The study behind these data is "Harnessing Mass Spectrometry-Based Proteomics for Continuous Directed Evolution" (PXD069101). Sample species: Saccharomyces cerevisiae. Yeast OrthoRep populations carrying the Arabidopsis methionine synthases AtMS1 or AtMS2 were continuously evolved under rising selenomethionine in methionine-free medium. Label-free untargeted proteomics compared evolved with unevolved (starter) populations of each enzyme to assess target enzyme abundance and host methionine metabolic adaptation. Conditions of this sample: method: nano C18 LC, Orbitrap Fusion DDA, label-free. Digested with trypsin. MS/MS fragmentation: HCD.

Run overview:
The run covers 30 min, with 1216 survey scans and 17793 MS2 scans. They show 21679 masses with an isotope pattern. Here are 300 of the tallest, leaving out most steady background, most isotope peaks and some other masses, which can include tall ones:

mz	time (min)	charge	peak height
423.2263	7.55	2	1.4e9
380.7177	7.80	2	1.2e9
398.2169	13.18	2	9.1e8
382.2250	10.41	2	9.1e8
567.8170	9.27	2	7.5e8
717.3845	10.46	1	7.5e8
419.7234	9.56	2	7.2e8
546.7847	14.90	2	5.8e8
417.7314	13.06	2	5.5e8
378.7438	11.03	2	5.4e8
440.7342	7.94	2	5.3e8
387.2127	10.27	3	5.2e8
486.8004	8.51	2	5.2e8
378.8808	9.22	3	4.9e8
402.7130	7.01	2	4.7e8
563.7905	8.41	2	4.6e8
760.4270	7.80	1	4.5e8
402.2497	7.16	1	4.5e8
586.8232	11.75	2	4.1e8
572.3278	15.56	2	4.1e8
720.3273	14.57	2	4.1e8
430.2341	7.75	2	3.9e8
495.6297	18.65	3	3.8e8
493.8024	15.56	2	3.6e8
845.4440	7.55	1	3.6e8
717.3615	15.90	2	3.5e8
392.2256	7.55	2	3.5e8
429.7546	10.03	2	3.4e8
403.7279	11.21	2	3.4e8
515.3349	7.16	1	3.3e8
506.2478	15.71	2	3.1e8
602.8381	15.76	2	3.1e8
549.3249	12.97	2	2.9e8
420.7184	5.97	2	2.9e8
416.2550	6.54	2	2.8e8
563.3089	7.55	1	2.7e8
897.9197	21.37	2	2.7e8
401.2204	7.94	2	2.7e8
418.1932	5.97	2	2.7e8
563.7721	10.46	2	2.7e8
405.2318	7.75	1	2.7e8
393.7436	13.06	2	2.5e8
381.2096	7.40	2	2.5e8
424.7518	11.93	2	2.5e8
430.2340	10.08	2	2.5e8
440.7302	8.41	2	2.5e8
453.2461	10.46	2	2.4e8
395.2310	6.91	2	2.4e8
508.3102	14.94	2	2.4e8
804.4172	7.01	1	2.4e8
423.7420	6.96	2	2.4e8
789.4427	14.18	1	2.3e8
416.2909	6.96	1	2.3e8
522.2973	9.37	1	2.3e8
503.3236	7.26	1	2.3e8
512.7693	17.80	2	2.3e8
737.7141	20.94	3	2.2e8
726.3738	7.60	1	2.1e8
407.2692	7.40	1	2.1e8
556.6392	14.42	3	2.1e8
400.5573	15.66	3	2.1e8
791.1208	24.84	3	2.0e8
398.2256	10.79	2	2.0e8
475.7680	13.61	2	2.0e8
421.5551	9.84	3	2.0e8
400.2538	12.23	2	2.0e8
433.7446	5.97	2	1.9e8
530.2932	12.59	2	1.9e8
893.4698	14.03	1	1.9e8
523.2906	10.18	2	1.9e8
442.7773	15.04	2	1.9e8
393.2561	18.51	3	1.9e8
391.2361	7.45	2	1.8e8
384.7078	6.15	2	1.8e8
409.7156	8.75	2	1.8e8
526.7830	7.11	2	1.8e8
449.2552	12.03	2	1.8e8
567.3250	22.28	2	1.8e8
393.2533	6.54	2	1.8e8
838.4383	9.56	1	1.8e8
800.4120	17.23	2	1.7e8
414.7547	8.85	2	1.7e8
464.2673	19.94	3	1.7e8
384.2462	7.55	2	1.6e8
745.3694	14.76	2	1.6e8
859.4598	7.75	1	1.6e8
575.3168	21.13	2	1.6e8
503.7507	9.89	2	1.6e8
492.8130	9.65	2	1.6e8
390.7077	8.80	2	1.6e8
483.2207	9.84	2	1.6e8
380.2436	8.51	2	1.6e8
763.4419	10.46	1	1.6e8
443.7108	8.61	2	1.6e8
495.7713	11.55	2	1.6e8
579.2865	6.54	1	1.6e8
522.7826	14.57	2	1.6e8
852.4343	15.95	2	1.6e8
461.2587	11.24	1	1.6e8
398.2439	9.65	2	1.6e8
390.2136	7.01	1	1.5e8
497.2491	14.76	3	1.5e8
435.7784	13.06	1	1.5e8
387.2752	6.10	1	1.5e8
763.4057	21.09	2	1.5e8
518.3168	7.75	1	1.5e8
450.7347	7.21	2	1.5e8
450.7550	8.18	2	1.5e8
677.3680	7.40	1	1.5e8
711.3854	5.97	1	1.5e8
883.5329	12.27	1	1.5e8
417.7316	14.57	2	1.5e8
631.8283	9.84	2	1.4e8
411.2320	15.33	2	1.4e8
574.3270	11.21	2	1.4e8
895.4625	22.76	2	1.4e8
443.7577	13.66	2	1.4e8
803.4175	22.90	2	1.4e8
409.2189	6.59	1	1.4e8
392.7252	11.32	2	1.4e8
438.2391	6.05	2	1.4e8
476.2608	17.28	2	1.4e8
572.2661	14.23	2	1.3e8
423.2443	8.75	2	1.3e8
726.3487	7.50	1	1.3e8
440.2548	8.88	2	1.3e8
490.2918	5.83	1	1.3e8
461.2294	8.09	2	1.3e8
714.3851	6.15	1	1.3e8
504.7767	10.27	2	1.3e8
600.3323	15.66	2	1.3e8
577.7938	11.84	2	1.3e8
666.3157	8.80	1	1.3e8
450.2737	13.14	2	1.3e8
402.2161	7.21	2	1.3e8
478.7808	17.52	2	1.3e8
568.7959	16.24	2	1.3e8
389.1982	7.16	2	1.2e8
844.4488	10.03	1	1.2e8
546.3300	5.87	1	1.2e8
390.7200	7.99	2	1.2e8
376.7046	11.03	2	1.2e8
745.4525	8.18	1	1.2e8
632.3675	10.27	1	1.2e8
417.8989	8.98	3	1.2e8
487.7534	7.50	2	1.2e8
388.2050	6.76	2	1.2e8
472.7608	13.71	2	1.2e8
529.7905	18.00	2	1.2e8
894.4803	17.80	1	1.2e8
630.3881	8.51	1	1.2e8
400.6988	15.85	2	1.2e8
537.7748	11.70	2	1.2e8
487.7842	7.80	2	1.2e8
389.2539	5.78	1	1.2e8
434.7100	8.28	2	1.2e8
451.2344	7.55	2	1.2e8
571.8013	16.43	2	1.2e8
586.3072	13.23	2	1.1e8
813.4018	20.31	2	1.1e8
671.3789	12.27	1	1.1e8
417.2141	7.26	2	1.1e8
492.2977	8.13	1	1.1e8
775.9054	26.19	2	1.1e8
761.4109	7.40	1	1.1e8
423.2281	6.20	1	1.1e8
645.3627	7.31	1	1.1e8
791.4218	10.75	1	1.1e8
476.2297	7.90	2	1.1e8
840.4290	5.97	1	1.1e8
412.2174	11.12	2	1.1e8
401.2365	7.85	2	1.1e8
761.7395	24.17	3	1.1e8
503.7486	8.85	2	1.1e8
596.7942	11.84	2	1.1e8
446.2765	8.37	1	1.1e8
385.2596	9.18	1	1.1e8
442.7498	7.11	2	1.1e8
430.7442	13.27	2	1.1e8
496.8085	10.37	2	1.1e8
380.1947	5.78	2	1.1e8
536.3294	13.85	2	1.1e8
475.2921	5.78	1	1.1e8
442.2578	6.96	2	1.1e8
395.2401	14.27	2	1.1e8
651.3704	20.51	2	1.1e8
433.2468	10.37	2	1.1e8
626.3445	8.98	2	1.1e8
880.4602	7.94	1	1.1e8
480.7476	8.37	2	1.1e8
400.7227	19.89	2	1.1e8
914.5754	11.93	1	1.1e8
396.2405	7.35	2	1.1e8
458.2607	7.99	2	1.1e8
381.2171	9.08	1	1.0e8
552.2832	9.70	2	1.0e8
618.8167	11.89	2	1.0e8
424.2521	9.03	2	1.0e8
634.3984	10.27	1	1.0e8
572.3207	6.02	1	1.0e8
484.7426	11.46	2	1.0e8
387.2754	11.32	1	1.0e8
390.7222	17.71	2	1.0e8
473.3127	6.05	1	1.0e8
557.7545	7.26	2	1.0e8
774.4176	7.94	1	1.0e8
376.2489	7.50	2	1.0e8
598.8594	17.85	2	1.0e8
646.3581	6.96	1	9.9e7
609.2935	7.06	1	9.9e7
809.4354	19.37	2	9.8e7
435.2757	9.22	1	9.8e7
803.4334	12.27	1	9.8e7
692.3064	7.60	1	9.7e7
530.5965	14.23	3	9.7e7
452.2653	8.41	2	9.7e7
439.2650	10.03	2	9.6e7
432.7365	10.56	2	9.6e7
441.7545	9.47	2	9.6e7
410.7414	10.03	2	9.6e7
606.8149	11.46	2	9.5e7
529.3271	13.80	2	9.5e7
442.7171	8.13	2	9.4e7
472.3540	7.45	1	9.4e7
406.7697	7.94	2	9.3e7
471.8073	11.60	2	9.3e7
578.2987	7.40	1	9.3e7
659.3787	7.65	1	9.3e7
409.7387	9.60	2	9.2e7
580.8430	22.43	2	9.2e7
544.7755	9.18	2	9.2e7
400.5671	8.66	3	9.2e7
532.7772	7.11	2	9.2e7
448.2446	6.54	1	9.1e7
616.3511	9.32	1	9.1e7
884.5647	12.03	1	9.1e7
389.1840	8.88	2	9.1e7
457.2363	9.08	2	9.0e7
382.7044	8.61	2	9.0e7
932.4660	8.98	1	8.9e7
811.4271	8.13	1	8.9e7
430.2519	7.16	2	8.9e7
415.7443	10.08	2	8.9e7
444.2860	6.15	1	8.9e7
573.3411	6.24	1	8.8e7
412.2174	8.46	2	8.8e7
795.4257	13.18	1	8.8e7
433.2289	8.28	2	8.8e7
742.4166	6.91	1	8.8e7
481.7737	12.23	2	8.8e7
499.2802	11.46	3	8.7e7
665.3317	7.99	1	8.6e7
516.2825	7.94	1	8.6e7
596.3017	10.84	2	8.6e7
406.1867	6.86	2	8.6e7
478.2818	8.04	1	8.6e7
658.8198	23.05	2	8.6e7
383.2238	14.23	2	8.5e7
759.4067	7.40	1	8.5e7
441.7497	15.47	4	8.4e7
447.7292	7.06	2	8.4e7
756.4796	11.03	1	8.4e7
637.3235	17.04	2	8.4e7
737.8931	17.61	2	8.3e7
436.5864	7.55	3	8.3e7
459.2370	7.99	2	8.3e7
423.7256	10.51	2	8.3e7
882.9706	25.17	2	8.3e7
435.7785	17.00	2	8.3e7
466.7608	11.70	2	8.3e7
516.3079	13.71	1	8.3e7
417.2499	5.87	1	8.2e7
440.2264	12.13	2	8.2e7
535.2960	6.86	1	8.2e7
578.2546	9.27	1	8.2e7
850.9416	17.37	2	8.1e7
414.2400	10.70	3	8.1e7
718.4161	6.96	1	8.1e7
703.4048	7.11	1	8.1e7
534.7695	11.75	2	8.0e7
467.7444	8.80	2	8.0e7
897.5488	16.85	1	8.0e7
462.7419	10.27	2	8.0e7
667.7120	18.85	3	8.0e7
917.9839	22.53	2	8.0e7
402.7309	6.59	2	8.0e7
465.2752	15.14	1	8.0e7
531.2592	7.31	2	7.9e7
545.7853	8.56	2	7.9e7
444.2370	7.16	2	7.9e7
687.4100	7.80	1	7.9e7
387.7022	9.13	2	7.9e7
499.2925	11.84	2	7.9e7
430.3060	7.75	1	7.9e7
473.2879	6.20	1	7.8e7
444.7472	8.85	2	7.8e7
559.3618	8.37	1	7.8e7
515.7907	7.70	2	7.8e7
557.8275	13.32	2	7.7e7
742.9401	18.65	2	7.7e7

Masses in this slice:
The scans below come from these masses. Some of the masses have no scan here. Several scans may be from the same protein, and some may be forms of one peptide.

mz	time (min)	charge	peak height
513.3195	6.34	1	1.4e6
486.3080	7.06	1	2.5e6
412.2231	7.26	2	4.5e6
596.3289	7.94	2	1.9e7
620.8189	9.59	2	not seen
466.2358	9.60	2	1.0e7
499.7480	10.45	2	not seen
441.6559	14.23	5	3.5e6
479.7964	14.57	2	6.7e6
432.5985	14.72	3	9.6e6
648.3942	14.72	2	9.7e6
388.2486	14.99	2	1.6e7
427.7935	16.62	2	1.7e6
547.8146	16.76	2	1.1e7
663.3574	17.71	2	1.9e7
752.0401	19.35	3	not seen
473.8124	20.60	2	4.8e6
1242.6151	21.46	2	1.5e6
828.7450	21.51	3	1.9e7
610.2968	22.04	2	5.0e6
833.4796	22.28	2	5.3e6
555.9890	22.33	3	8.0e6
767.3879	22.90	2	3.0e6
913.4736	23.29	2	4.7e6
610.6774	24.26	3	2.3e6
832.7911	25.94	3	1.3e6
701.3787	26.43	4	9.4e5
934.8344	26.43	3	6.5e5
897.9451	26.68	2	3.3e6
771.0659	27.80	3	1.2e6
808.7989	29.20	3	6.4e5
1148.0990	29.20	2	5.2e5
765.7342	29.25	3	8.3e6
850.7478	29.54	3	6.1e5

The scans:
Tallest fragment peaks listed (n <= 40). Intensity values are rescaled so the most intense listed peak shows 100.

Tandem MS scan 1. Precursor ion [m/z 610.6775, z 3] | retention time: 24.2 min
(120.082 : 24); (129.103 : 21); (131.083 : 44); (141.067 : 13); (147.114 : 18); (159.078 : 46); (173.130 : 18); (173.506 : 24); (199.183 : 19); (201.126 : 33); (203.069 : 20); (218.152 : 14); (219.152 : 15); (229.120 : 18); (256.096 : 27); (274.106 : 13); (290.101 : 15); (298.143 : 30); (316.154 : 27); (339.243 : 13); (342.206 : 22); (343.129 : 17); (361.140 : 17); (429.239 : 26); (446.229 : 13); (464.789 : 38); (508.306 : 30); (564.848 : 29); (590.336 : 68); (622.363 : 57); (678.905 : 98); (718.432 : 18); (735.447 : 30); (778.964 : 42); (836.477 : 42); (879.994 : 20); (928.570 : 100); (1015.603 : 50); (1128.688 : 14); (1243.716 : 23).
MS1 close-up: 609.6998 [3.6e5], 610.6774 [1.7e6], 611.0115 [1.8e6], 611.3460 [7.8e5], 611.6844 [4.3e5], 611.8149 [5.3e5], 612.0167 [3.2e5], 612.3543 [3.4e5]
Proposed peptide: ASDSLLDLSPIKPQFAK (confidence 99%)
Assignments: [(120.082, "imm. F"), (129.103, "y1-H2O"), (131.083, "a2"), (141.067, "b2-H2O"), (147.114, "y1"), (159.078, "b2"), (201.126, "y2-NH3"), (203.069, "internal SD"), (218.152, "y2"), (229.120, "internal LD"), (256.096, "b3-H2O"), (274.106, "b3"), (290.101, "internal SDS"), (298.143, "internal DSL-H2O"), (316.154, "internal DSL"), (339.243, "internal PIK"), (342.206, "internal LLD"), (343.129, "b4-H2O"), (361.140, "b4"), (429.239, "internal DSLL"), (464.789, "y8++"), (508.306, "y9++"), (564.848, "y10++"), (590.336, "y5"), (622.363, "y11++"), (678.905, "y12++"), (718.432, "y6"), (735.447, "y13++"), (778.964, "y14++"), (836.477, "y15++"), (879.994, "y16++"), (928.570, "y8"), (1015.603, "y9"), (1128.688, "y10"), (1243.716, "y11")]

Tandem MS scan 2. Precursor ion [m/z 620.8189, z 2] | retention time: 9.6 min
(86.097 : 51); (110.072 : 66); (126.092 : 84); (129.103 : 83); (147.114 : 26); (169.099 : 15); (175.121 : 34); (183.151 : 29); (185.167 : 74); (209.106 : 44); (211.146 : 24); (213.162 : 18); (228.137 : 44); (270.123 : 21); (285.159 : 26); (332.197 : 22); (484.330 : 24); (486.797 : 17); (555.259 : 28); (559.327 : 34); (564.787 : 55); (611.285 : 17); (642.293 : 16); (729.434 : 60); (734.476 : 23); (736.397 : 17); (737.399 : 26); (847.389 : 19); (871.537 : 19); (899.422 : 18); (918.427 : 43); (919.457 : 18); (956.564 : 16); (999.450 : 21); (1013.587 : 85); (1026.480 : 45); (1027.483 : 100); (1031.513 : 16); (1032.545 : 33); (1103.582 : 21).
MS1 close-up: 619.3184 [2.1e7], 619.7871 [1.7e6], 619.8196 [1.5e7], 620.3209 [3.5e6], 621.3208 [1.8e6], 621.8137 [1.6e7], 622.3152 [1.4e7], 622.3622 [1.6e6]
Proposed peptide: KLEDLSPSTHN (confidence 70%); alternatively another sequence or form (confidence 30%)
Assignments: [(86.097, "imm. L/I"), (110.072, "imm. H"), (270.123, "y2"), (555.259, "y5"), (642.293, "y6"), (999.450, "y9")]

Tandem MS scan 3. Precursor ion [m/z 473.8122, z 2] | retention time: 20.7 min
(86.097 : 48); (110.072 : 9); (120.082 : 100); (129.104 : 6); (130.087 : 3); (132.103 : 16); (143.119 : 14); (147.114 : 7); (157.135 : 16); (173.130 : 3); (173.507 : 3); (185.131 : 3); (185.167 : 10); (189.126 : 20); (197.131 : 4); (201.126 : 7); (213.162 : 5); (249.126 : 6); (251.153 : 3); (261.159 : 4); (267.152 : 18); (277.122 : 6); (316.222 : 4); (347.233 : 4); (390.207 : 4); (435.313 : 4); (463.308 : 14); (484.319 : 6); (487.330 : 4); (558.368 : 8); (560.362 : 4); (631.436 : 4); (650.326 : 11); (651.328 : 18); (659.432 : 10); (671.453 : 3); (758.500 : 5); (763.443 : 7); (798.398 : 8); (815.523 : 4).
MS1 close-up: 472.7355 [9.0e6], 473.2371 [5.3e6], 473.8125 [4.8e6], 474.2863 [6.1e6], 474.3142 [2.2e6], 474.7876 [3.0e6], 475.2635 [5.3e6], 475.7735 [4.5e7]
Proposed peptide: VLIHPVVGL (confidence 99%)
Assignments: [(86.097, "imm. L/I"), (110.072, "imm. H"), (132.103, "y1"), (185.167, "a2"), (189.126, "y2"), (213.162, "b2"), (435.313, "a4"), (463.308, "b4"), (484.319, "y5"), (560.362, "b5"), (631.436, "a6"), (659.432, "b6"), (758.500, "b7"), (815.523, "b8")]

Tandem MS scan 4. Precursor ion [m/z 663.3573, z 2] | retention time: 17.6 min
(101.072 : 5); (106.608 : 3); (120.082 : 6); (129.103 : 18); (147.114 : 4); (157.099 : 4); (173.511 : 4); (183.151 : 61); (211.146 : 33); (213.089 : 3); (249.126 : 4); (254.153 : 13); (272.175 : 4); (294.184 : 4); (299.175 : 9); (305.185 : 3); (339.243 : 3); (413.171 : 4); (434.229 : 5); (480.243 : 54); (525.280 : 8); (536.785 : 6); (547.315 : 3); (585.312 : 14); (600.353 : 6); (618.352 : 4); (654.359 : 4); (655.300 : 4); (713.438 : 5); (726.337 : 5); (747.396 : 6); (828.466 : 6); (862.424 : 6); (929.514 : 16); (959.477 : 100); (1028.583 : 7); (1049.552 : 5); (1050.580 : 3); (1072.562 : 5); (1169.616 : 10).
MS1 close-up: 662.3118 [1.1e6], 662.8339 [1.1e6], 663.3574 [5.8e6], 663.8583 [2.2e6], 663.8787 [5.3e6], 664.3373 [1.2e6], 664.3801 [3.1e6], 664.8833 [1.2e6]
Proposed peptide: GVPLPDEALEASK (confidence 99%)
Assignments: [(129.103, "a2"), (147.114, "y1"), (157.099, "b2"), (183.151, "internal PL-CO"), (211.146, "internal PL"), (213.089, "internal PD"), (254.153, "b3"), (305.185, "y3"), (413.171, "internal PDEA"), (434.229, "y4"), (480.243, "y9++"), (536.785, "y10++"), (547.315, "y5"), (585.312, "y11++"), (618.352, "y6"), (654.359, "parent-H2O++"), (655.300, "internal PDEALE"), (747.396, "y7"), (862.424, "y8"), (959.477, "y9"), (1072.562, "y10"), (1169.616, "y11")]

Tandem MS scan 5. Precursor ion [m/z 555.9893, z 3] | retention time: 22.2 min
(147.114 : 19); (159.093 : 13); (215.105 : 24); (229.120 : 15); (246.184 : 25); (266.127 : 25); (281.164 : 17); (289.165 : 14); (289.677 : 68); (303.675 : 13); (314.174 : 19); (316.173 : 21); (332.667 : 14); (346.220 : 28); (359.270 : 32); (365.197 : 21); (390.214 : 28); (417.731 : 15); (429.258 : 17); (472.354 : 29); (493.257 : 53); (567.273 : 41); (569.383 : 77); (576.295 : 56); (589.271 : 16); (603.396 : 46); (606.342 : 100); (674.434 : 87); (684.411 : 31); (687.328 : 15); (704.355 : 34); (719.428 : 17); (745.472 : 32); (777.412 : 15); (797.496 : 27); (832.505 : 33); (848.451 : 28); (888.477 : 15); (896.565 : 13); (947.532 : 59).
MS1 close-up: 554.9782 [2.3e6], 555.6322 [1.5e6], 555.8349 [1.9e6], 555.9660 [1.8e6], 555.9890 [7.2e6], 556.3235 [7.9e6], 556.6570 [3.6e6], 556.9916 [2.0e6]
Proposed peptide: VQHQLIDSAAMILVK (confidence 99%)
Assignments: [(147.114, "y1"), (229.120, "internal ID"), (246.184, "y2"), (266.127, "internal QH"), (303.675, "b5++"), (316.173, "internal AMI"), (359.270, "y3"), (365.197, "b3"), (417.731, "b7++"), (429.258, "internal AMIL"), (472.354, "y4"), (493.257, "b4"), (603.396, "y5"), (606.342, "b5"), (674.434, "y6"), (719.428, "b6"), (745.472, "y7"), (832.505, "y8"), (947.532, "y9")]

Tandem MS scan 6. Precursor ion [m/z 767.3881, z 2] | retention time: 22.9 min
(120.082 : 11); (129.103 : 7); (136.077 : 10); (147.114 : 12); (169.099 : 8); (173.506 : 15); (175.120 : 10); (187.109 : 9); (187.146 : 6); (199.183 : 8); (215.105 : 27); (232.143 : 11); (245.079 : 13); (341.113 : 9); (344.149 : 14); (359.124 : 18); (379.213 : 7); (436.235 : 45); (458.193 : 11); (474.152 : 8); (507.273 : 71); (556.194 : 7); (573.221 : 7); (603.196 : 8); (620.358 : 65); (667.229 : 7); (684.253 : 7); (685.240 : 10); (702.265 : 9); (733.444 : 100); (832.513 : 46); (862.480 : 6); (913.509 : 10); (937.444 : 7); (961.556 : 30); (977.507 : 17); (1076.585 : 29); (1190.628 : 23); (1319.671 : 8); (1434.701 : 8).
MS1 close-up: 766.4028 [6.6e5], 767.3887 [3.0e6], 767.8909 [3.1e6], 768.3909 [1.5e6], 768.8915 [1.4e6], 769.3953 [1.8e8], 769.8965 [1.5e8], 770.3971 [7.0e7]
Proposed peptide: VDENDEVLLAGFGR (confidence 99%)
Assignments: [(120.082, "imm. F"), (175.120, "y1"), (187.109, "a2"), (215.105, "b2"), (232.143, "y2"), (245.079, "internal DE"), (341.113, "internal DEN-H2O"), (344.149, "b3"), (359.124, "internal DEN"), (379.213, "y3"), (436.235, "y4"), (458.193, "b4"), (474.152, "internal DEND"), (507.273, "y5"), (556.194, "b5-NH3"), (573.221, "b5"), (620.358, "y6"), (684.253, "b6-H2O"), (685.240, "b6-NH3"), (702.265, "b6"), (733.444, "y7"), (832.513, "y8"), (961.556, "y9"), (1076.585, "y10"), (1190.628, "y11"), (1319.671, "y12"), (1434.701, "y13")]

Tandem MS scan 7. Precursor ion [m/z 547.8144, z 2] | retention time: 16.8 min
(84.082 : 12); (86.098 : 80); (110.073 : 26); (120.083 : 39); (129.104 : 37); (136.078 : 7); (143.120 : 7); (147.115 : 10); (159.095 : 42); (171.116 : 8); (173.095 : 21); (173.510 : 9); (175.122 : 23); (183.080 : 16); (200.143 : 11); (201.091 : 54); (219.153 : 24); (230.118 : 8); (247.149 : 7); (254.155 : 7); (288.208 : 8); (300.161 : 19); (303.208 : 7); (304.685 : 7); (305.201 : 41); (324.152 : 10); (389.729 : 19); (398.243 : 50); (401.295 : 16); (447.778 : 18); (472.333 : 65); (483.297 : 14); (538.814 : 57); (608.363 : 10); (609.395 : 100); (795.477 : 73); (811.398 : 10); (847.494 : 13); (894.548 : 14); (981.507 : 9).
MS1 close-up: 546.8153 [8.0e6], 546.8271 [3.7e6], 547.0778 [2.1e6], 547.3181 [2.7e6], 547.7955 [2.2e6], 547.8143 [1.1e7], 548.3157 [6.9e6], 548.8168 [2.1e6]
Proposed peptide: EAVWHAIIR (confidence 99%)
Assignments: [(86.098, "imm. L/I"), (110.073, "imm. H"), (143.120, "internal AV-CO"), (159.095, "imm. W"), (171.116, "internal AV"), (173.095, "a2"), (175.122, "y1"), (183.080, "b2-H2O"), (201.091, "b2"), (288.208, "y2"), (300.161, "b3"), (305.201, "y5++"), (324.152, "internal WH"), (389.729, "y6-NH3++"), (398.243, "y6++"), (401.295, "y3"), (447.778, "y7++"), (472.333, "y4"), (483.297, "y8++"), (538.814, "parent-H2O++"), (609.395, "y5"), (795.477, "y6"), (894.548, "y7")]

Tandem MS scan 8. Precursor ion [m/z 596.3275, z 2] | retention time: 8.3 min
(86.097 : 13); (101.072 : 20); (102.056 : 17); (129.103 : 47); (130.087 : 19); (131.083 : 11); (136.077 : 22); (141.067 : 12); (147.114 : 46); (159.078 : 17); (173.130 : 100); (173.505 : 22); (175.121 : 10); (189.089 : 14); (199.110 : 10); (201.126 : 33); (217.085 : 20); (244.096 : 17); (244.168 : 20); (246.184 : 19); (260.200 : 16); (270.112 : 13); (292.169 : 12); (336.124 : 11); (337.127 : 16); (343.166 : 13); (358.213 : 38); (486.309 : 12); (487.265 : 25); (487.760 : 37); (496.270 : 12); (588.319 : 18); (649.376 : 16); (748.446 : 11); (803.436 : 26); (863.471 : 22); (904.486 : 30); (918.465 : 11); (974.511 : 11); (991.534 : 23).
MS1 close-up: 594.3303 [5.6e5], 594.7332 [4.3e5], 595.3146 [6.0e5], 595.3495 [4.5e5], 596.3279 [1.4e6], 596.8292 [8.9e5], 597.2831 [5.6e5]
Proposed peptide: TVQDVYKPNK (confidence 99%)
Assignments: [(101.072, "imm. Q"), (129.103, "y1-H2O"), (130.087, "y1-NH3"), (136.077, "imm. Y"), (147.114, "y1"), (173.130, "a2"), (201.126, "b2"), (244.096, "internal QD"), (292.169, "internal YK"), (343.166, "internal VQD"), (358.213, "y3"), (486.309, "y4"), (487.265, "y8-H2O++"), (487.760, "y8-NH3++"), (496.270, "y8++"), (649.376, "y5"), (748.446, "y6"), (863.471, "y7"), (974.511, "y8-NH3"), (991.534, "y8")]

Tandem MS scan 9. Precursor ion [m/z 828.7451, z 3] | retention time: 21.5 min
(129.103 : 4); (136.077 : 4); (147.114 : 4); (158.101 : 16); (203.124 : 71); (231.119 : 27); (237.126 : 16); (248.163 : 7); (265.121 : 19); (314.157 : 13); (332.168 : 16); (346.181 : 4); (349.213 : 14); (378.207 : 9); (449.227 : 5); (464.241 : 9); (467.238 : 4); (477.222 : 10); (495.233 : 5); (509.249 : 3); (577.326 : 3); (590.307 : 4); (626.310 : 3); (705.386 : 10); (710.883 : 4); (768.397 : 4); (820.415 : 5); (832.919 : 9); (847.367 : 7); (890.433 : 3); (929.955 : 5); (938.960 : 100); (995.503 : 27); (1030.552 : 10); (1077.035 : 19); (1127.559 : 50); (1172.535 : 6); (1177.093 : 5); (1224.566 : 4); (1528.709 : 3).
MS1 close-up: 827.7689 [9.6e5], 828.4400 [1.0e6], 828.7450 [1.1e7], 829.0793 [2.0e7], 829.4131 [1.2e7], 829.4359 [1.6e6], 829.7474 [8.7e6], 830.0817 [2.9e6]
Proposed peptide: MVTYLPDEDRYAPIDQIDTTK (confidence 99%)
Assignments: [(129.103, "y1-H2O"), (136.077, "imm. Y"), (147.114, "y1"), (203.124, "a2"), (231.119, "b2"), (237.126, "internal TY-CO"), (248.163, "y2"), (265.121, "internal TY"), (314.157, "b3-H2O"), (332.168, "b3"), (349.213, "y3"), (378.207, "internal TYL"), (464.241, "y4"), (467.238, "a4"), (477.222, "b4-H2O"), (495.233, "b4"), (577.326, "y5"), (590.307, "b5-H2O"), (705.386, "y6"), (710.883, "y12++"), (768.397, "y13++"), (820.415, "y7"), (832.919, "b14++"), (890.433, "b15++"), (929.955, "y16-H2O++"), (938.960, "y16++"), (995.503, "y17++"), (1030.552, "y9"), (1077.035, "y18++"), (1127.559, "y19++"), (1177.093, "y20++")]

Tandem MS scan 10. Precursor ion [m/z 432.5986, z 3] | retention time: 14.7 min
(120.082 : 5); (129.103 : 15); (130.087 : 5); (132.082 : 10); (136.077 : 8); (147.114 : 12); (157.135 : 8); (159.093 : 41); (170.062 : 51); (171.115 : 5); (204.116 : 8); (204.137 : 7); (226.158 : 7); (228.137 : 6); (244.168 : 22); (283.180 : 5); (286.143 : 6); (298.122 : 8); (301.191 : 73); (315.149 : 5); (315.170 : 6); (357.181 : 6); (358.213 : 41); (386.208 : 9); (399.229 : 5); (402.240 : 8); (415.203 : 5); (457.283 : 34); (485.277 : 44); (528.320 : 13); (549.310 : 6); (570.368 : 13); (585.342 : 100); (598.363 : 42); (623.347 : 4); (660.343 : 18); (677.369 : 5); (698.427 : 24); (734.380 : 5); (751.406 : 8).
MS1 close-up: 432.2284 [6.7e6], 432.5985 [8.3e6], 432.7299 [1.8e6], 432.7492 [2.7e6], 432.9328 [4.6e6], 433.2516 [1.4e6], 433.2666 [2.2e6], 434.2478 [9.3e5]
Proposed peptide: KADAVLLGAVGGPK (confidence 99%)
Assignments: [(129.103, "y1-H2O"), (130.087, "y1-NH3"), (147.114, "y1"), (171.115, "internal AV"), (226.158, "y2-H2O"), (228.137, "internal GAV"), (244.168, "y2"), (283.180, "y3-H2O"), (286.143, "internal DAV"), (301.191, "y3"), (315.170, "b3"), (357.181, "internal ADAV"), (358.213, "y4"), (386.208, "b4"), (399.229, "internal DAVL"), (457.283, "y5"), (485.277, "b5"), (528.320, "y6"), (570.368, "a6"), (585.342, "y7"), (598.363, "b6"), (698.427, "y8")]

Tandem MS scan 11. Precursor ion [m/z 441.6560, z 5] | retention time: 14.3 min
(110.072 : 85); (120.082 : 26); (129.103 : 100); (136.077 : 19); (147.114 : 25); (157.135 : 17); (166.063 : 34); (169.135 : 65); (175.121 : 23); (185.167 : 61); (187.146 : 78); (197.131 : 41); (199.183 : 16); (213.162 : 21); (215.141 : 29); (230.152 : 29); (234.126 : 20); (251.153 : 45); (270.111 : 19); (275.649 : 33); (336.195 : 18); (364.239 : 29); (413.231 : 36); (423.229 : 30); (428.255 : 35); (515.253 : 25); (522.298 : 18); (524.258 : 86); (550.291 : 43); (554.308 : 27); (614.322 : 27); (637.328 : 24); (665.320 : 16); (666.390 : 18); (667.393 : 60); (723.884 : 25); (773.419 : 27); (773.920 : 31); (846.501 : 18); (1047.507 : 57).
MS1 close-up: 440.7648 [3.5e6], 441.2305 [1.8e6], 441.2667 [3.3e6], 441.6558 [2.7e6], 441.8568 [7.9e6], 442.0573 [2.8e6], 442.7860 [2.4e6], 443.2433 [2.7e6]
Proposed peptide: VLIHPVVGLTKPGDIDHHTR (confidence 90%)
Assignments: [(110.072, "imm. H"), (175.121, "y1"), (185.167, "a2"), (213.162, "b2"), (270.111, "internal PGD"), (275.649, "y4++"), (364.239, "internal LIH"), (413.231, "y3"), (515.253, "y9-H2O++"), (524.258, "y9++"), (550.291, "y4"), (665.320, "y5"), (723.884, "y13++"), (773.419, "y14++"), (773.920, "y14++ isotope"), (1047.507, "y9")]

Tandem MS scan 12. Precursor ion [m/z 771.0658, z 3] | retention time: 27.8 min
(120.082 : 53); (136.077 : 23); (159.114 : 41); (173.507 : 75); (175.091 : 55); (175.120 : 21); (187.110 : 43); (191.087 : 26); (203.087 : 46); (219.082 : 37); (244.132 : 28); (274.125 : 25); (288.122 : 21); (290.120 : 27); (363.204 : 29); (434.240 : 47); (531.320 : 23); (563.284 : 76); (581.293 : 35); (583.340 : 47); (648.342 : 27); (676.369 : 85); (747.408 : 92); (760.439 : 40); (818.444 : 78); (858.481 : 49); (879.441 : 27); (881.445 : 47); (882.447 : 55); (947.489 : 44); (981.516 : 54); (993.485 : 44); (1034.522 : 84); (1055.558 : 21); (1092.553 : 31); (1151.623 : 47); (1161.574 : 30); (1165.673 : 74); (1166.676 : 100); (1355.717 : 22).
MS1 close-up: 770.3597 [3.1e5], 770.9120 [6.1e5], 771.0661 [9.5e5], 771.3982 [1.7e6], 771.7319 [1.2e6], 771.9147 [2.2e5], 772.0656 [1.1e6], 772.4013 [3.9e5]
Proposed peptide: MAAFM[Oxidation]ALQHEPPLPIWSLDK (confidence 75%); alternatively M[Oxidation]AAFMALQHEPPLPIWSLDK (confidence 10%)
Assignments for the leading candidate: [(120.082, "imm. F"), (175.091, "a2"), (203.087, "b2"), (244.132, "y2-H2O"), (274.125, "b3"), (583.340, "y10++"), (648.342, "y5"), (858.481, "y7"), (1165.673, "y10"), (1166.676, "y10 isotope")]

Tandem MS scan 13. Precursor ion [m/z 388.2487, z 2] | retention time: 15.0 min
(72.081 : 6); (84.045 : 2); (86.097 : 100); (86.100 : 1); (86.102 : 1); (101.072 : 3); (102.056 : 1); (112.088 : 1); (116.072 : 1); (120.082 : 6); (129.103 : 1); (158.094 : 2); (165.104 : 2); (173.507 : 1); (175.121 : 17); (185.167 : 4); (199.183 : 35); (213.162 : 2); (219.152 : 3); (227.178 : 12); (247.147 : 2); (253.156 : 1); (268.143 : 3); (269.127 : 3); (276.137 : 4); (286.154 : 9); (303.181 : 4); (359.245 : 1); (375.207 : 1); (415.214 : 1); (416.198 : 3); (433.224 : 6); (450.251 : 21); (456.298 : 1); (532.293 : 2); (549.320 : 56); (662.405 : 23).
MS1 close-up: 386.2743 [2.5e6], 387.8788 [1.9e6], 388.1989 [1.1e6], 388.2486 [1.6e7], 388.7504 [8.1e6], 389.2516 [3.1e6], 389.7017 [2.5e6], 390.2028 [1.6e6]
Proposed peptide: IVLFAGR (confidence 98%)
Assignments: [(72.081, "imm. V"), (86.097, "imm. L/I"), (112.088, "imm. R-NH3"), (120.082, "imm. F"), (158.094, "y1-NH3"), (175.121, "y1"), (185.167, "a2"), (213.162, "b2"), (276.137, "internal FAG"), (286.154, "y3-NH3"), (303.181, "y3"), (433.224, "y4-NH3"), (450.251, "y4"), (662.405, "y6")]

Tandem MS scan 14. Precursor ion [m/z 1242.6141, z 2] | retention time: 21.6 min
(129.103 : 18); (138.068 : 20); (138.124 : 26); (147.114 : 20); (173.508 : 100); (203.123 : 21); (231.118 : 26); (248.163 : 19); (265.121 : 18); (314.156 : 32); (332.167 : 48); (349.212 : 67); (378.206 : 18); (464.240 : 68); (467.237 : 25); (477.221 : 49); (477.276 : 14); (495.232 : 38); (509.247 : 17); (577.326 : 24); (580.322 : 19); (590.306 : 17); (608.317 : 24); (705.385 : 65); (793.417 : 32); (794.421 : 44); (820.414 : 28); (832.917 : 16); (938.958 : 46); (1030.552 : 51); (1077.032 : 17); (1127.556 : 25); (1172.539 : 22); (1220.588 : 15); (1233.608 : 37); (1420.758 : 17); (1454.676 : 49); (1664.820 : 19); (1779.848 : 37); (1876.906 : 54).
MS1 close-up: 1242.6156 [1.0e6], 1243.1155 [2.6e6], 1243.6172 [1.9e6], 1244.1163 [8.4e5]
The same neutral mass as scan 9, at another charge and at about the same time. Recurring here: that scan's y4, y5, y6, y7, y9, y16++, y18++ and y19++.
Proposed peptide: MVTYLPDEDRYAPIDQIDTTK (confidence 99%)
Assignments: [(129.103, "y1-H2O"), (147.114, "y1"), (203.123, "a2"), (231.118, "b2"), (248.163, "y2"), (265.121, "internal TY"), (314.156, "b3-H2O"), (332.167, "b3"), (349.212, "y3"), (378.206, "internal TYL"), (464.240, "y4"), (467.237, "a4"), (477.221, "b4-H2O"), (477.276, "internal VTYL"), (495.232, "b4"), (577.326, "y5"), (580.322, "a5"), (590.306, "b5-H2O"), (608.317, "b5"), (705.385, "y6"), (820.414, "y7"), (832.917, "b14++"), (938.958, "y16++"), (1030.552, "y9"), (1077.032, "y18++"), (1127.556, "y19++"), (1233.608, "parent-H2O++"), (1420.758, "y12"), (1454.676, "b12"), (1664.820, "b14"), (1779.848, "b15"), (1876.906, "y16")]

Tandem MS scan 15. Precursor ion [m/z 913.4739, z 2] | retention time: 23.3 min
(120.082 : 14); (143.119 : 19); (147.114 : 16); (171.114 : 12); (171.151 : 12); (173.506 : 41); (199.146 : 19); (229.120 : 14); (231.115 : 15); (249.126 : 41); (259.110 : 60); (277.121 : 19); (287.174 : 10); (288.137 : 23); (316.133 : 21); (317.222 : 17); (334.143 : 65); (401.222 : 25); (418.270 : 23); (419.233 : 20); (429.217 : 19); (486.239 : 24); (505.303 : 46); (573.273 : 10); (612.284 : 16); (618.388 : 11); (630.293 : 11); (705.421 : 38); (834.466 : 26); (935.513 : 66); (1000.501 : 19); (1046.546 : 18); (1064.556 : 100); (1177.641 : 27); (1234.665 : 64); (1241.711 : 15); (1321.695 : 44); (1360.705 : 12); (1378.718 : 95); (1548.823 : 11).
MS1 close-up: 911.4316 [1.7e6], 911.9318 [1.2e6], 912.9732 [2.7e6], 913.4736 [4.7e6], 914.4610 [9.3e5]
Proposed peptide: VVVEENGVFSNQFMVK (confidence 60%); alternatively another sequence or form (confidence 40%)
Assignments: [(120.082, "imm. F"), (147.114, "y1"), (171.151, "a2"), (199.146, "b2"), (1000.501, "y8")]

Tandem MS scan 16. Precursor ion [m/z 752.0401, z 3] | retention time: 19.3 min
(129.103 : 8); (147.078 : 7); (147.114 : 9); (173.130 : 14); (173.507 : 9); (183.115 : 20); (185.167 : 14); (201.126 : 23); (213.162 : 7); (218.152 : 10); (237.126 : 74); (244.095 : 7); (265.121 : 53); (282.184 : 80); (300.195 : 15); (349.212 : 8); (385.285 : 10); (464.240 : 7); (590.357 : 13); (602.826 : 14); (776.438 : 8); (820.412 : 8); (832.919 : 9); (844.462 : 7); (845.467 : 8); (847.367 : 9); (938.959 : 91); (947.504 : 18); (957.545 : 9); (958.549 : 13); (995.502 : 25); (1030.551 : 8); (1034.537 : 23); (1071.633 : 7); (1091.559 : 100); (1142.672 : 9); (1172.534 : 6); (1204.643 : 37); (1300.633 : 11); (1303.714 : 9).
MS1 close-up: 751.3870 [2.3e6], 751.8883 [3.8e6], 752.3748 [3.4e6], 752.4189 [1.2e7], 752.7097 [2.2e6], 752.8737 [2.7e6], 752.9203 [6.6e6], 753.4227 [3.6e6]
Compared with scan 9, this peptide measures about 230.11 Da lighter. Shared peaks include that scan's y1, y3, y4, y7, y9, y16++ and y17++. Shifted by that mass: that scan's b4 to 265.121 (b2 here).
Proposed peptide: TYLPDEDRYAPIDQIDTTK (confidence 90%)
Assignments: [(129.103, "y1-H2O"), (147.114, "y1"), (237.126, "a2"), (265.121, "b2"), (282.184, "internal API"), (349.212, "y3"), (464.240, "y4"), (820.412, "y7"), (832.919, "y14++"), (938.959, "y16++"), (995.502, "y17++"), (1030.551, "y9")]

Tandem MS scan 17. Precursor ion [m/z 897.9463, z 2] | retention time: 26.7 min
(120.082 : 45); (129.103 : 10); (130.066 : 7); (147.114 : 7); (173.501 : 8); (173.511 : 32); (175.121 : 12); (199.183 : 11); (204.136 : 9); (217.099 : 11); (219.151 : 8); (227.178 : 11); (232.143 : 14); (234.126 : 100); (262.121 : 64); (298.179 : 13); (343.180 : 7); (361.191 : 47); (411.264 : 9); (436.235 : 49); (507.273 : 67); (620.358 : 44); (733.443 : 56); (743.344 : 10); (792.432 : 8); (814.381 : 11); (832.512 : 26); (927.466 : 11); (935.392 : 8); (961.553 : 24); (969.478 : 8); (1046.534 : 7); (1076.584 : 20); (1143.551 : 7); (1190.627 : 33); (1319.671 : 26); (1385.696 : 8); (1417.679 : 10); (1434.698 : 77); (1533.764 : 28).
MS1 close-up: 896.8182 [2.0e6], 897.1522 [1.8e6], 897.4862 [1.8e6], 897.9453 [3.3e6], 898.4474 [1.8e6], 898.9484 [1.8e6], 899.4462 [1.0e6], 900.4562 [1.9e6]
Relative to scan 6, this peptide measures about 261.12 Da heavier. Shared peaks include that scan's y6, y7, y8, y9, y10, y11, y12 and y13.
Proposed peptide: NFVDENDEVLLAGFGR (confidence 99%)
Assignments: [(120.082, "imm. F"), (175.121, "y1"), (199.183, "internal LL-CO"), (227.178, "internal LL"), (232.143, "y2"), (234.126, "a2"), (262.121, "b2"), (343.180, "b3-H2O"), (361.191, "b3"), (436.235, "y4"), (507.273, "y5"), (620.358, "y6"), (733.443, "y7"), (832.512, "y8"), (961.553, "y9"), (1076.584, "y10"), (1190.627, "y11"), (1319.671, "y12"), (1417.679, "y13-NH3"), (1434.698, "y13"), (1533.764, "y14")]

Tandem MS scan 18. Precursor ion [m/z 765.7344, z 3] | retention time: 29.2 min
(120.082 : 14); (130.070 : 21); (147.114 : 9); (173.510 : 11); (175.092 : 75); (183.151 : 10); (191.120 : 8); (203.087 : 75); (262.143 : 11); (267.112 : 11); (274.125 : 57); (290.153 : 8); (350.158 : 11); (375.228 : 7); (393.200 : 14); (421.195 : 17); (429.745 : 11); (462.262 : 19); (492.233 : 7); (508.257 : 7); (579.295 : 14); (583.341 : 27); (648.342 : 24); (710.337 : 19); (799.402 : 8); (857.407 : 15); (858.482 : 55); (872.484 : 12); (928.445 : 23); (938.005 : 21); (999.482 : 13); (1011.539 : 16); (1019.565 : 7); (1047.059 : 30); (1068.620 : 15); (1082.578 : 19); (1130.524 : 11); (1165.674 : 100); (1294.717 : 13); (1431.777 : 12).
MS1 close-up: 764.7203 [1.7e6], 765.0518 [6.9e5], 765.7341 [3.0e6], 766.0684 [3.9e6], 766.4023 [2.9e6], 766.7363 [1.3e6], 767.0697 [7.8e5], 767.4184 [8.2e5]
Proposed peptide: MAAFMALQHEPPLPIWSLDK (confidence 99%)
Assignments: [(120.082, "imm. F"), (147.114, "y1"), (175.092, "a2"), (203.087, "b2"), (262.143, "y2"), (267.112, "internal HE"), (274.125, "b3"), (290.153, "internal AAF"), (350.158, "internal AFM"), (375.228, "y3"), (393.200, "a4"), (421.195, "b4"), (429.745, "y7++"), (462.262, "y4"), (508.257, "internal LQHE"), (583.341, "y10++"), (648.342, "y5"), (858.482, "y7"), (872.484, "y15++"), (938.005, "y16++"), (1011.539, "y17++"), (1047.059, "y18++"), (1068.620, "y9"), (1082.578, "y19++"), (1130.524, "b10"), (1165.674, "y10"), (1294.717, "y11"), (1431.777, "y12")]

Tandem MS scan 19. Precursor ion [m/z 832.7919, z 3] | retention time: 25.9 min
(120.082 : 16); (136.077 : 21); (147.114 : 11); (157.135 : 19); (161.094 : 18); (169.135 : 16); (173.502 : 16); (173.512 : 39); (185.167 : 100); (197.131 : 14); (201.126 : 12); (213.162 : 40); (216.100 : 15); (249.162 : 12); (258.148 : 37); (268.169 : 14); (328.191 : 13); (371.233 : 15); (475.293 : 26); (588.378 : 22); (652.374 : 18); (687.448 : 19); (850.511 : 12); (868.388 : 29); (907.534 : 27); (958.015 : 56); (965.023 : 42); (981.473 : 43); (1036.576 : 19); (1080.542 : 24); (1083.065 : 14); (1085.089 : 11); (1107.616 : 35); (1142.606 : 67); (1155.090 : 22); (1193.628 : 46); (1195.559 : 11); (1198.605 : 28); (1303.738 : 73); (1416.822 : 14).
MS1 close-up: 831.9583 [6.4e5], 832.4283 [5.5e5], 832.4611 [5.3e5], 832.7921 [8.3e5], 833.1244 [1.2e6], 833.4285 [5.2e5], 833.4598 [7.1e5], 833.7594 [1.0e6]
Proposed peptide: VIDSGDGVTHVIPVAEGYVIGSAIK (confidence 99%)
Assignments: [(136.077, "imm. Y"), (147.114, "y1"), (169.135, "internal PV-CO"), (185.167, "a2"), (197.131, "internal PV"), (201.126, "y4-NH3++"), (213.162, "b2"), (216.100, "internal GSA"), (258.148, "internal GVT"), (268.169, "internal PVA"), (328.191, "b3"), (475.293, "y5"), (588.378, "y6"), (652.374, "y13++"), (687.448, "y7"), (850.511, "y8"), (907.534, "y9"), (981.473, "b10"), (1036.576, "y10"), (1080.542, "b11"), (1085.089, "y22++"), (1107.616, "y11"), (1142.606, "y23++"), (1193.628, "b12"), (1303.738, "y13"), (1416.822, "y14")]

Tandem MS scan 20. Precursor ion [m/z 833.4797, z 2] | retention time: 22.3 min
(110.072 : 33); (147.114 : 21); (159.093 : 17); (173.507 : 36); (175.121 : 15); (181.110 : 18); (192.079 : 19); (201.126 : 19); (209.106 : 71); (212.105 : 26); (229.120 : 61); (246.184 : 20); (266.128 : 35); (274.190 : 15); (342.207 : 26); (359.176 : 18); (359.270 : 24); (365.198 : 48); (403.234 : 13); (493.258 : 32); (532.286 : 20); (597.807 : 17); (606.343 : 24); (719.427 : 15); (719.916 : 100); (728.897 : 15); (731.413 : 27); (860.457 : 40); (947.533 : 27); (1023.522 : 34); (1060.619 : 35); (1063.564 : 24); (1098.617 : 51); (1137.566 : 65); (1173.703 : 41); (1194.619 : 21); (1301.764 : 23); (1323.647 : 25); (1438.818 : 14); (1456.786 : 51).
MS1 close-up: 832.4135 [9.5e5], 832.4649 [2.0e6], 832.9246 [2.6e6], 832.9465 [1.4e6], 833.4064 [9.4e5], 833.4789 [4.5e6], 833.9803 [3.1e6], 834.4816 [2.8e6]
The same neutral mass as scan 5, at another charge and at about the same time. The peaks in common include scan 5's b3, b4, b5, b6, y1, y2, y3 and y9.
Proposed peptide: VQHQLIDSAAMILVK (confidence 99%)
Assignments: [(110.072, "imm. H"), (147.114, "y1"), (201.126, "internal ID-CO"), (229.120, "internal ID"), (246.184, "y2"), (266.128, "internal QH"), (342.207, "internal LID"), (359.270, "y3"), (365.198, "b3"), (493.258, "b4"), (532.286, "b10++"), (597.807, "b11++"), (606.343, "b5"), (719.427, "b6"), (719.916, "y13++"), (947.533, "y9"), (1060.619, "y10"), (1063.564, "b10"), (1173.703, "y11"), (1301.764, "y12"), (1438.818, "y13")]

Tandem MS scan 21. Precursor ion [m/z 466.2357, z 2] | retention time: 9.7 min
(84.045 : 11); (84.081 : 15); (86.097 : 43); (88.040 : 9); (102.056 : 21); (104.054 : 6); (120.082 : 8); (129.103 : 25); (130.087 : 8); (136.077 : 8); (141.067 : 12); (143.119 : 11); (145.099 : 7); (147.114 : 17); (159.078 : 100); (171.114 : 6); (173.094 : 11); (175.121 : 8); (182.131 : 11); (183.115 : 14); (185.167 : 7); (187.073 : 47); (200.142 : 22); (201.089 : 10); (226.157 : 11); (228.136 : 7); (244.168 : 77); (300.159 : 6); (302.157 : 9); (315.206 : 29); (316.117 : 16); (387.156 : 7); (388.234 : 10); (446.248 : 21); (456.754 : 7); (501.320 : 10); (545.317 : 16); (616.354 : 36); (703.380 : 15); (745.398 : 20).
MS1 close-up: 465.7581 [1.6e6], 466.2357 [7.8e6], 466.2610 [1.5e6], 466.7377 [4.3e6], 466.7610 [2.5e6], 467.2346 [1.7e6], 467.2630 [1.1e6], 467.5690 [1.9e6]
Proposed peptide: DAEAVMAPK (confidence 99%)
Assignments: [(84.045, "imm. E-H2O"), (84.081, "imm. K-NH3"), (88.040, "a1"), (102.056, "imm. E"), (104.054, "imm. M"), (129.103, "y1-H2O"), (130.087, "y1-NH3"), (143.119, "internal AV-CO"), (147.114, "y1"), (159.078, "a2"), (171.114, "internal AV"), (173.094, "internal AE-CO"), (187.073, "b2"), (201.089, "internal AE"), (226.157, "y2-H2O"), (244.168, "y2"), (300.159, "internal EAV"), (302.157, "internal AVM"), (315.206, "y3"), (316.117, "b3"), (387.156, "b4"), (446.248, "y4"), (545.317, "y5"), (616.354, "y6"), (745.398, "y7")]

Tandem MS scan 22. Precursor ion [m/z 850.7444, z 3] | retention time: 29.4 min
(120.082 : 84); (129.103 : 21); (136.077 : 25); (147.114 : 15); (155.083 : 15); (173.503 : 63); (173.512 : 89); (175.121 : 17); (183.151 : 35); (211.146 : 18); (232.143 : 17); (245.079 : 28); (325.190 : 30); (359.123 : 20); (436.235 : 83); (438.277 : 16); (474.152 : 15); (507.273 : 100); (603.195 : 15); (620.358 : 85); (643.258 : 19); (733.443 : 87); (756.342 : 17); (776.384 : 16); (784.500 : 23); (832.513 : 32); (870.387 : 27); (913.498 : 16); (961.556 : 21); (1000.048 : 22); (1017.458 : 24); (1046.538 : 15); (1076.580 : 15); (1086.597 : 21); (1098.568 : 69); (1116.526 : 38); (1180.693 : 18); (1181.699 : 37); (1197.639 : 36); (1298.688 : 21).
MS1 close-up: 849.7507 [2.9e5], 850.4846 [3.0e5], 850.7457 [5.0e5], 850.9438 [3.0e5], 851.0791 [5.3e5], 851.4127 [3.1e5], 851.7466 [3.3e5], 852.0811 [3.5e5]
Relative to scan 17, the neutral mass is about 755.33 Da heavier. Recurring here: that scan's y2, y4, y5, y6, y7, y8, y9 and y10. Shifted by that mass: that scan's b2 to 1017.458 (b9 here), b3 to 1116.526 (b10 here).
Proposed peptide: VPNDGC[Carbamidomethyl]LNFVDENDEVLLAGFGR (confidence 99%)
Assignments: [(120.082, "imm. F"), (175.121, "y1"), (232.143, "y2"), (245.079, "internal DE"), (359.123, "internal DEN"), (436.235, "y4"), (474.152, "internal DEND"), (507.273, "y5"), (620.358, "y6"), (643.258, "b6"), (733.443, "y7"), (756.342, "b7"), (832.513, "y8"), (870.387, "b8"), (961.556, "y9"), (1017.458, "b9"), (1076.580, "y10"), (1116.526, "b10")]

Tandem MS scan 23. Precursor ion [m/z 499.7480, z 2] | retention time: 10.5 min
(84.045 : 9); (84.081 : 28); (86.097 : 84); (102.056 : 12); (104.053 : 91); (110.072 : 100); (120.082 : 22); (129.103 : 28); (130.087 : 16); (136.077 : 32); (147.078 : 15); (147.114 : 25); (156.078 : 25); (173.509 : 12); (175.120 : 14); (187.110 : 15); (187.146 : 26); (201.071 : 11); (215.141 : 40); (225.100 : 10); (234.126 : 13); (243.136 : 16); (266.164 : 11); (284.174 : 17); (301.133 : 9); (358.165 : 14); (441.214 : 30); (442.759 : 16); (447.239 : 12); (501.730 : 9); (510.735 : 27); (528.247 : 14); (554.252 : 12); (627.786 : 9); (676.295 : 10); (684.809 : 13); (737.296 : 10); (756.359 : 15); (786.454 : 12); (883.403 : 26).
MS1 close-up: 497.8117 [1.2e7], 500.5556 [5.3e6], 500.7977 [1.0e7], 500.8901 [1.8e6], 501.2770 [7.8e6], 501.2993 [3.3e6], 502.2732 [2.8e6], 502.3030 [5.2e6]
Proposed peptide: LEDLSPSTH (confidence 99%)
Assignments: [(84.045, "imm. E-H2O"), (86.097, "imm. L/I"), (102.056, "imm. E"), (110.072, "imm. H"), (156.078, "y1"), (215.141, "a2"), (243.136, "b2"), (358.165, "b3"), (441.214, "y4"), (528.247, "y5"), (756.359, "y7")]

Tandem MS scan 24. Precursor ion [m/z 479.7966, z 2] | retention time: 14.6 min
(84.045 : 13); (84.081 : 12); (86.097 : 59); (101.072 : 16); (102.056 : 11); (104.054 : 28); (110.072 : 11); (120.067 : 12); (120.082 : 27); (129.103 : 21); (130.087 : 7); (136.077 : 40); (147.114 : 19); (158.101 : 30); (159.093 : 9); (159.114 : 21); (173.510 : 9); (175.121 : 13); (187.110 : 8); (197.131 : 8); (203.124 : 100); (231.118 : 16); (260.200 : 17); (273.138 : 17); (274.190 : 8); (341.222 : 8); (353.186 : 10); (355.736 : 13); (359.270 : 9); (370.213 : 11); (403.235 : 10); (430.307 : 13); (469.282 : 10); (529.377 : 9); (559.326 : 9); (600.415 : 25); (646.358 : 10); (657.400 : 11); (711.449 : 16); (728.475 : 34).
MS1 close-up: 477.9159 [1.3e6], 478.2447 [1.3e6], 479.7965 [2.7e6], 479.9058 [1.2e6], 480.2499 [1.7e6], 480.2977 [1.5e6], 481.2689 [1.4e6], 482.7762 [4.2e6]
Proposed peptide: MVQAVAVLK (confidence 99%)
Assignments: [(84.045, "imm. Q-NH3"), (84.081, "imm. K-NH3"), (86.097, "imm. L/I"), (101.072, "imm. Q"), (104.054, "imm. M"), (129.103, "y1-H2O"), (130.087, "y1-NH3"), (147.114, "y1"), (203.124, "a2"), (231.118, "b2"), (260.200, "y2"), (341.222, "internal AVAV"), (359.270, "y3"), (370.213, "internal QAVA"), (430.307, "y4"), (529.377, "y5"), (600.415, "y6"), (711.449, "y7-NH3"), (728.475, "y7")]

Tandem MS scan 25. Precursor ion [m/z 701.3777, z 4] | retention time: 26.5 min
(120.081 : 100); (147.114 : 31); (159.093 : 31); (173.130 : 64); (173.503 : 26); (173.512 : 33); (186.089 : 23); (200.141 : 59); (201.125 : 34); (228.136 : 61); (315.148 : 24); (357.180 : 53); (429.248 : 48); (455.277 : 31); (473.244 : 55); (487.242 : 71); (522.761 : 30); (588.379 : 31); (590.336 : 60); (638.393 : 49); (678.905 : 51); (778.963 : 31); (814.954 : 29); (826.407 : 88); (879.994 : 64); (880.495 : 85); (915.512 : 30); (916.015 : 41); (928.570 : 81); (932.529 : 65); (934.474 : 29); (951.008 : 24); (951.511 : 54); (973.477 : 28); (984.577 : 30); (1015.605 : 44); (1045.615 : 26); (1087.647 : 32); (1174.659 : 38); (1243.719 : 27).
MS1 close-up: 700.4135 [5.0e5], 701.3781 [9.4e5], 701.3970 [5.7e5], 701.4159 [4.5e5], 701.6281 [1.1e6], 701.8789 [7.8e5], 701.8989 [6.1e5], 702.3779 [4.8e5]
Relative to scan 1, this peptide measures about 972.47 Da heavier. Shared peaks include scan 1's y1, y5, y8, y9, y11, y12++, y14++ and y16++.
Proposed peptide: ANLRPC[Carbamidomethyl]NFASDSLLDLSPIKPQFAK (confidence 99%)
Assignments: [(120.081, "imm. F"), (147.114, "y1"), (186.089, "b2"), (200.141, "y2-H2O"), (201.125, "y2-NH3"), (228.136, "internal NL"), (455.277, "b4"), (487.242, "b8++"), (522.761, "b9++"), (590.336, "y5"), (678.905, "y12++"), (778.963, "y14++"), (826.407, "b7"), (879.994, "y16++"), (880.495, "y16++ isotope"), (915.512, "y17++"), (916.015, "y17++ isotope"), (928.570, "y8"), (973.477, "b8"), (1015.605, "y9"), (1243.719, "y11")]

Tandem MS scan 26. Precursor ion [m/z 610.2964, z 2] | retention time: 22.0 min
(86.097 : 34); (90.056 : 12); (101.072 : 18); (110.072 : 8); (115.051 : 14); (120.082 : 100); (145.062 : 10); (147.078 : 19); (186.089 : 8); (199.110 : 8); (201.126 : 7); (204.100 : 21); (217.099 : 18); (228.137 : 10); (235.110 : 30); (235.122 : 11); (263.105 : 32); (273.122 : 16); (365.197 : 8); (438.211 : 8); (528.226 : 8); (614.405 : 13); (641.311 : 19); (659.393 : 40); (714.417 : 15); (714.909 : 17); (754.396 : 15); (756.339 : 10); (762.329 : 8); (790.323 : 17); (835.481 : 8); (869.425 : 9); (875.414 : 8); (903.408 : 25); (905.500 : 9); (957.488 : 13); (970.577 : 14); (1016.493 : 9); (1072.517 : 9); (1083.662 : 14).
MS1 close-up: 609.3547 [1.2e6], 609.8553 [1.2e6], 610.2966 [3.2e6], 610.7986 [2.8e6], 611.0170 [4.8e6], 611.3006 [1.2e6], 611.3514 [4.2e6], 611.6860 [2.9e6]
Proposed peptide: FDFENHLIGGA (confidence 99%)
Assignments: [(86.097, "imm. L/I"), (90.056, "y1"), (110.072, "imm. H"), (115.051, "internal GG"), (120.082, "imm. F"), (147.078, "y2"), (186.089, "y3-H2O"), (204.100, "y3"), (228.137, "internal IGG"), (235.110, "a2"), (263.105, "b2"), (365.197, "internal NHL"), (528.226, "internal FENH"), (762.329, "a6"), (790.323, "b6"), (875.414, "a7"), (903.408, "b7"), (957.488, "y9"), (1016.493, "b8"), (1072.517, "y10")]

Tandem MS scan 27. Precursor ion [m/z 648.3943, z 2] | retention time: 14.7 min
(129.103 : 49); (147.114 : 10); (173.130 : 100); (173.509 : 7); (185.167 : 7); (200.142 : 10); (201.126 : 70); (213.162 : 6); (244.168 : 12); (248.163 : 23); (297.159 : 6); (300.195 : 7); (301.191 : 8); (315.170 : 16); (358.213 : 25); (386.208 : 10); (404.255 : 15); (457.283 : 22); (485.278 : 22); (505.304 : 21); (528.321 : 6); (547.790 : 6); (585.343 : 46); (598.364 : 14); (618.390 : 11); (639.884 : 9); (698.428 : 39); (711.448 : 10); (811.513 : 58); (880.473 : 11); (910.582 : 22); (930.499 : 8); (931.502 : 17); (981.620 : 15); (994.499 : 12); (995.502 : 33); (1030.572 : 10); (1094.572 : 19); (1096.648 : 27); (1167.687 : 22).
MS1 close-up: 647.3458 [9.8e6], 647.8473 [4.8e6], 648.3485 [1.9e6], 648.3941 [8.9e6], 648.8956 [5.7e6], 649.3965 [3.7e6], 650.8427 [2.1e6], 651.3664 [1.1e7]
Same neutral mass as scan 10, in a different charge state and at about the same time. The peaks in common include that scan's y1, y2, y3, y4, y5, y6, y7 and y8.
Proposed peptide: KADAVLLGAVGGPK (confidence 99%)
Assignments: [(129.103, "y1-H2O"), (147.114, "y1"), (185.167, "internal VL-CO"), (200.142, "b2"), (213.162, "internal VL"), (244.168, "y2"), (297.159, "b3-H2O"), (301.191, "y3"), (315.170, "b3"), (358.213, "y4"), (386.208, "b4"), (457.283, "y5"), (485.278, "b5"), (528.321, "y6"), (585.343, "y7"), (598.364, "b6"), (639.884, "parent-NH3++"), (698.428, "y8"), (711.448, "b7"), (811.513, "y9"), (910.582, "y10"), (981.620, "y11"), (1096.648, "y12"), (1167.687, "y13")]

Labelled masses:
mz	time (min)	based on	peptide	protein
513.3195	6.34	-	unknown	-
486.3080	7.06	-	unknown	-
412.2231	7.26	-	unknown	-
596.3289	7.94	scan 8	TVQDVYKPNK	MET3
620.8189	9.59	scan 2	KLEDLSPSTHN (uncertain)	HYP2 (or a close relative), if the peptide is right
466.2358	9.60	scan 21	DAEAVMAPK	MRH1
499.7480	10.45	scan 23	LEDLSPSTH	HYP2 (or a close relative)
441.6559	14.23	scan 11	VLIHPVVGLTKPGDIDHHTR	MET3
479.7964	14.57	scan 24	MVQAVAVLK	SOD1
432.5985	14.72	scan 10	KADAVLLGAVGGPK	LEU2
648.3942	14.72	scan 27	KADAVLLGAVGGPK	LEU2
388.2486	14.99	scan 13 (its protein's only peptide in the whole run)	IVLFAGR	FRE2 (or a close relative) (rests on one peptide)
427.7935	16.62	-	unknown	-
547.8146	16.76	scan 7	EAVWHAIIR	MET3
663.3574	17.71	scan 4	GVPLPDEALEASK	LEU2
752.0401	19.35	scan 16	TYLPDEDRYAPIDQIDTTK	MET3
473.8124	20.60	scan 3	VLIHPVVGL	MET3
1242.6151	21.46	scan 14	MVTYLPDEDRYAPIDQIDTTK	MET3
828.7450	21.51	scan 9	MVTYLPDEDRYAPIDQIDTTK	MET3
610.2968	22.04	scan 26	FDFENHLIGGA	LEU2
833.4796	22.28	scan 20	VQHQLIDSAAMILVK	LEU2
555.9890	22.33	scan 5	VQHQLIDSAAMILVK	LEU2
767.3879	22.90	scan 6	VDENDEVLLAGFGR	RPS23A
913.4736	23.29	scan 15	VVVEENGVFSNQFMVK (uncertain)	HIS4, if the peptide is right
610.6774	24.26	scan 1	ASDSLLDLSPIKPQFAK	LEU2
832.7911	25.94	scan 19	VIDSGDGVTHVIPVAEGYVIGSAIK	ARP3
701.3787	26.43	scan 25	ANLRPC[Carbamidomethyl]NFASDSLLDLSPIKPQFAK	LEU2
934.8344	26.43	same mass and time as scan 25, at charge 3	ANLRPC[Carbamidomethyl]NFASDSLLDLSPIKPQFAK	LEU2
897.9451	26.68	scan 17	NFVDENDEVLLAGFGR	RPS23A
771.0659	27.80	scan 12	MAAFM[Oxidation]ALQHEPPLPIWSLDK (site uncertain)	LEU2
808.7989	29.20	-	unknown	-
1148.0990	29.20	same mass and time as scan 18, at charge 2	MAAFMALQHEPPLPIWSLDK	LEU2
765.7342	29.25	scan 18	MAAFMALQHEPPLPIWSLDK	LEU2
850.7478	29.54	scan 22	VPNDGC[Carbamidomethyl]LNFVDENDEVLLAGFGR	RPS23A

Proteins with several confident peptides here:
- Scans 1, 4, 5, 10, 12, 18, 20, 25, 26 and 27: 7 peptides of 3-isopropylmalate dehydrogenase (LEU2, P04173). These scans cover residues 39-49, 55-81, 104-128, 173-192 and 219-233 of its 364 residues.
- Scans 3, 7, 8, 9, 11, 14 and 16: 6 peptides of Sulfate adenylyltransferase (MET3, P08536). These scans cover residues 116-125, 219-238, 270-278 and 330-350 of its 511 residues.
- Scans 6, 17 and 22: 3 peptides of Small ribosomal subunit protein uS12A (RPS23A, P0CX29). These scans cover residues 87-109 of its 145 residues.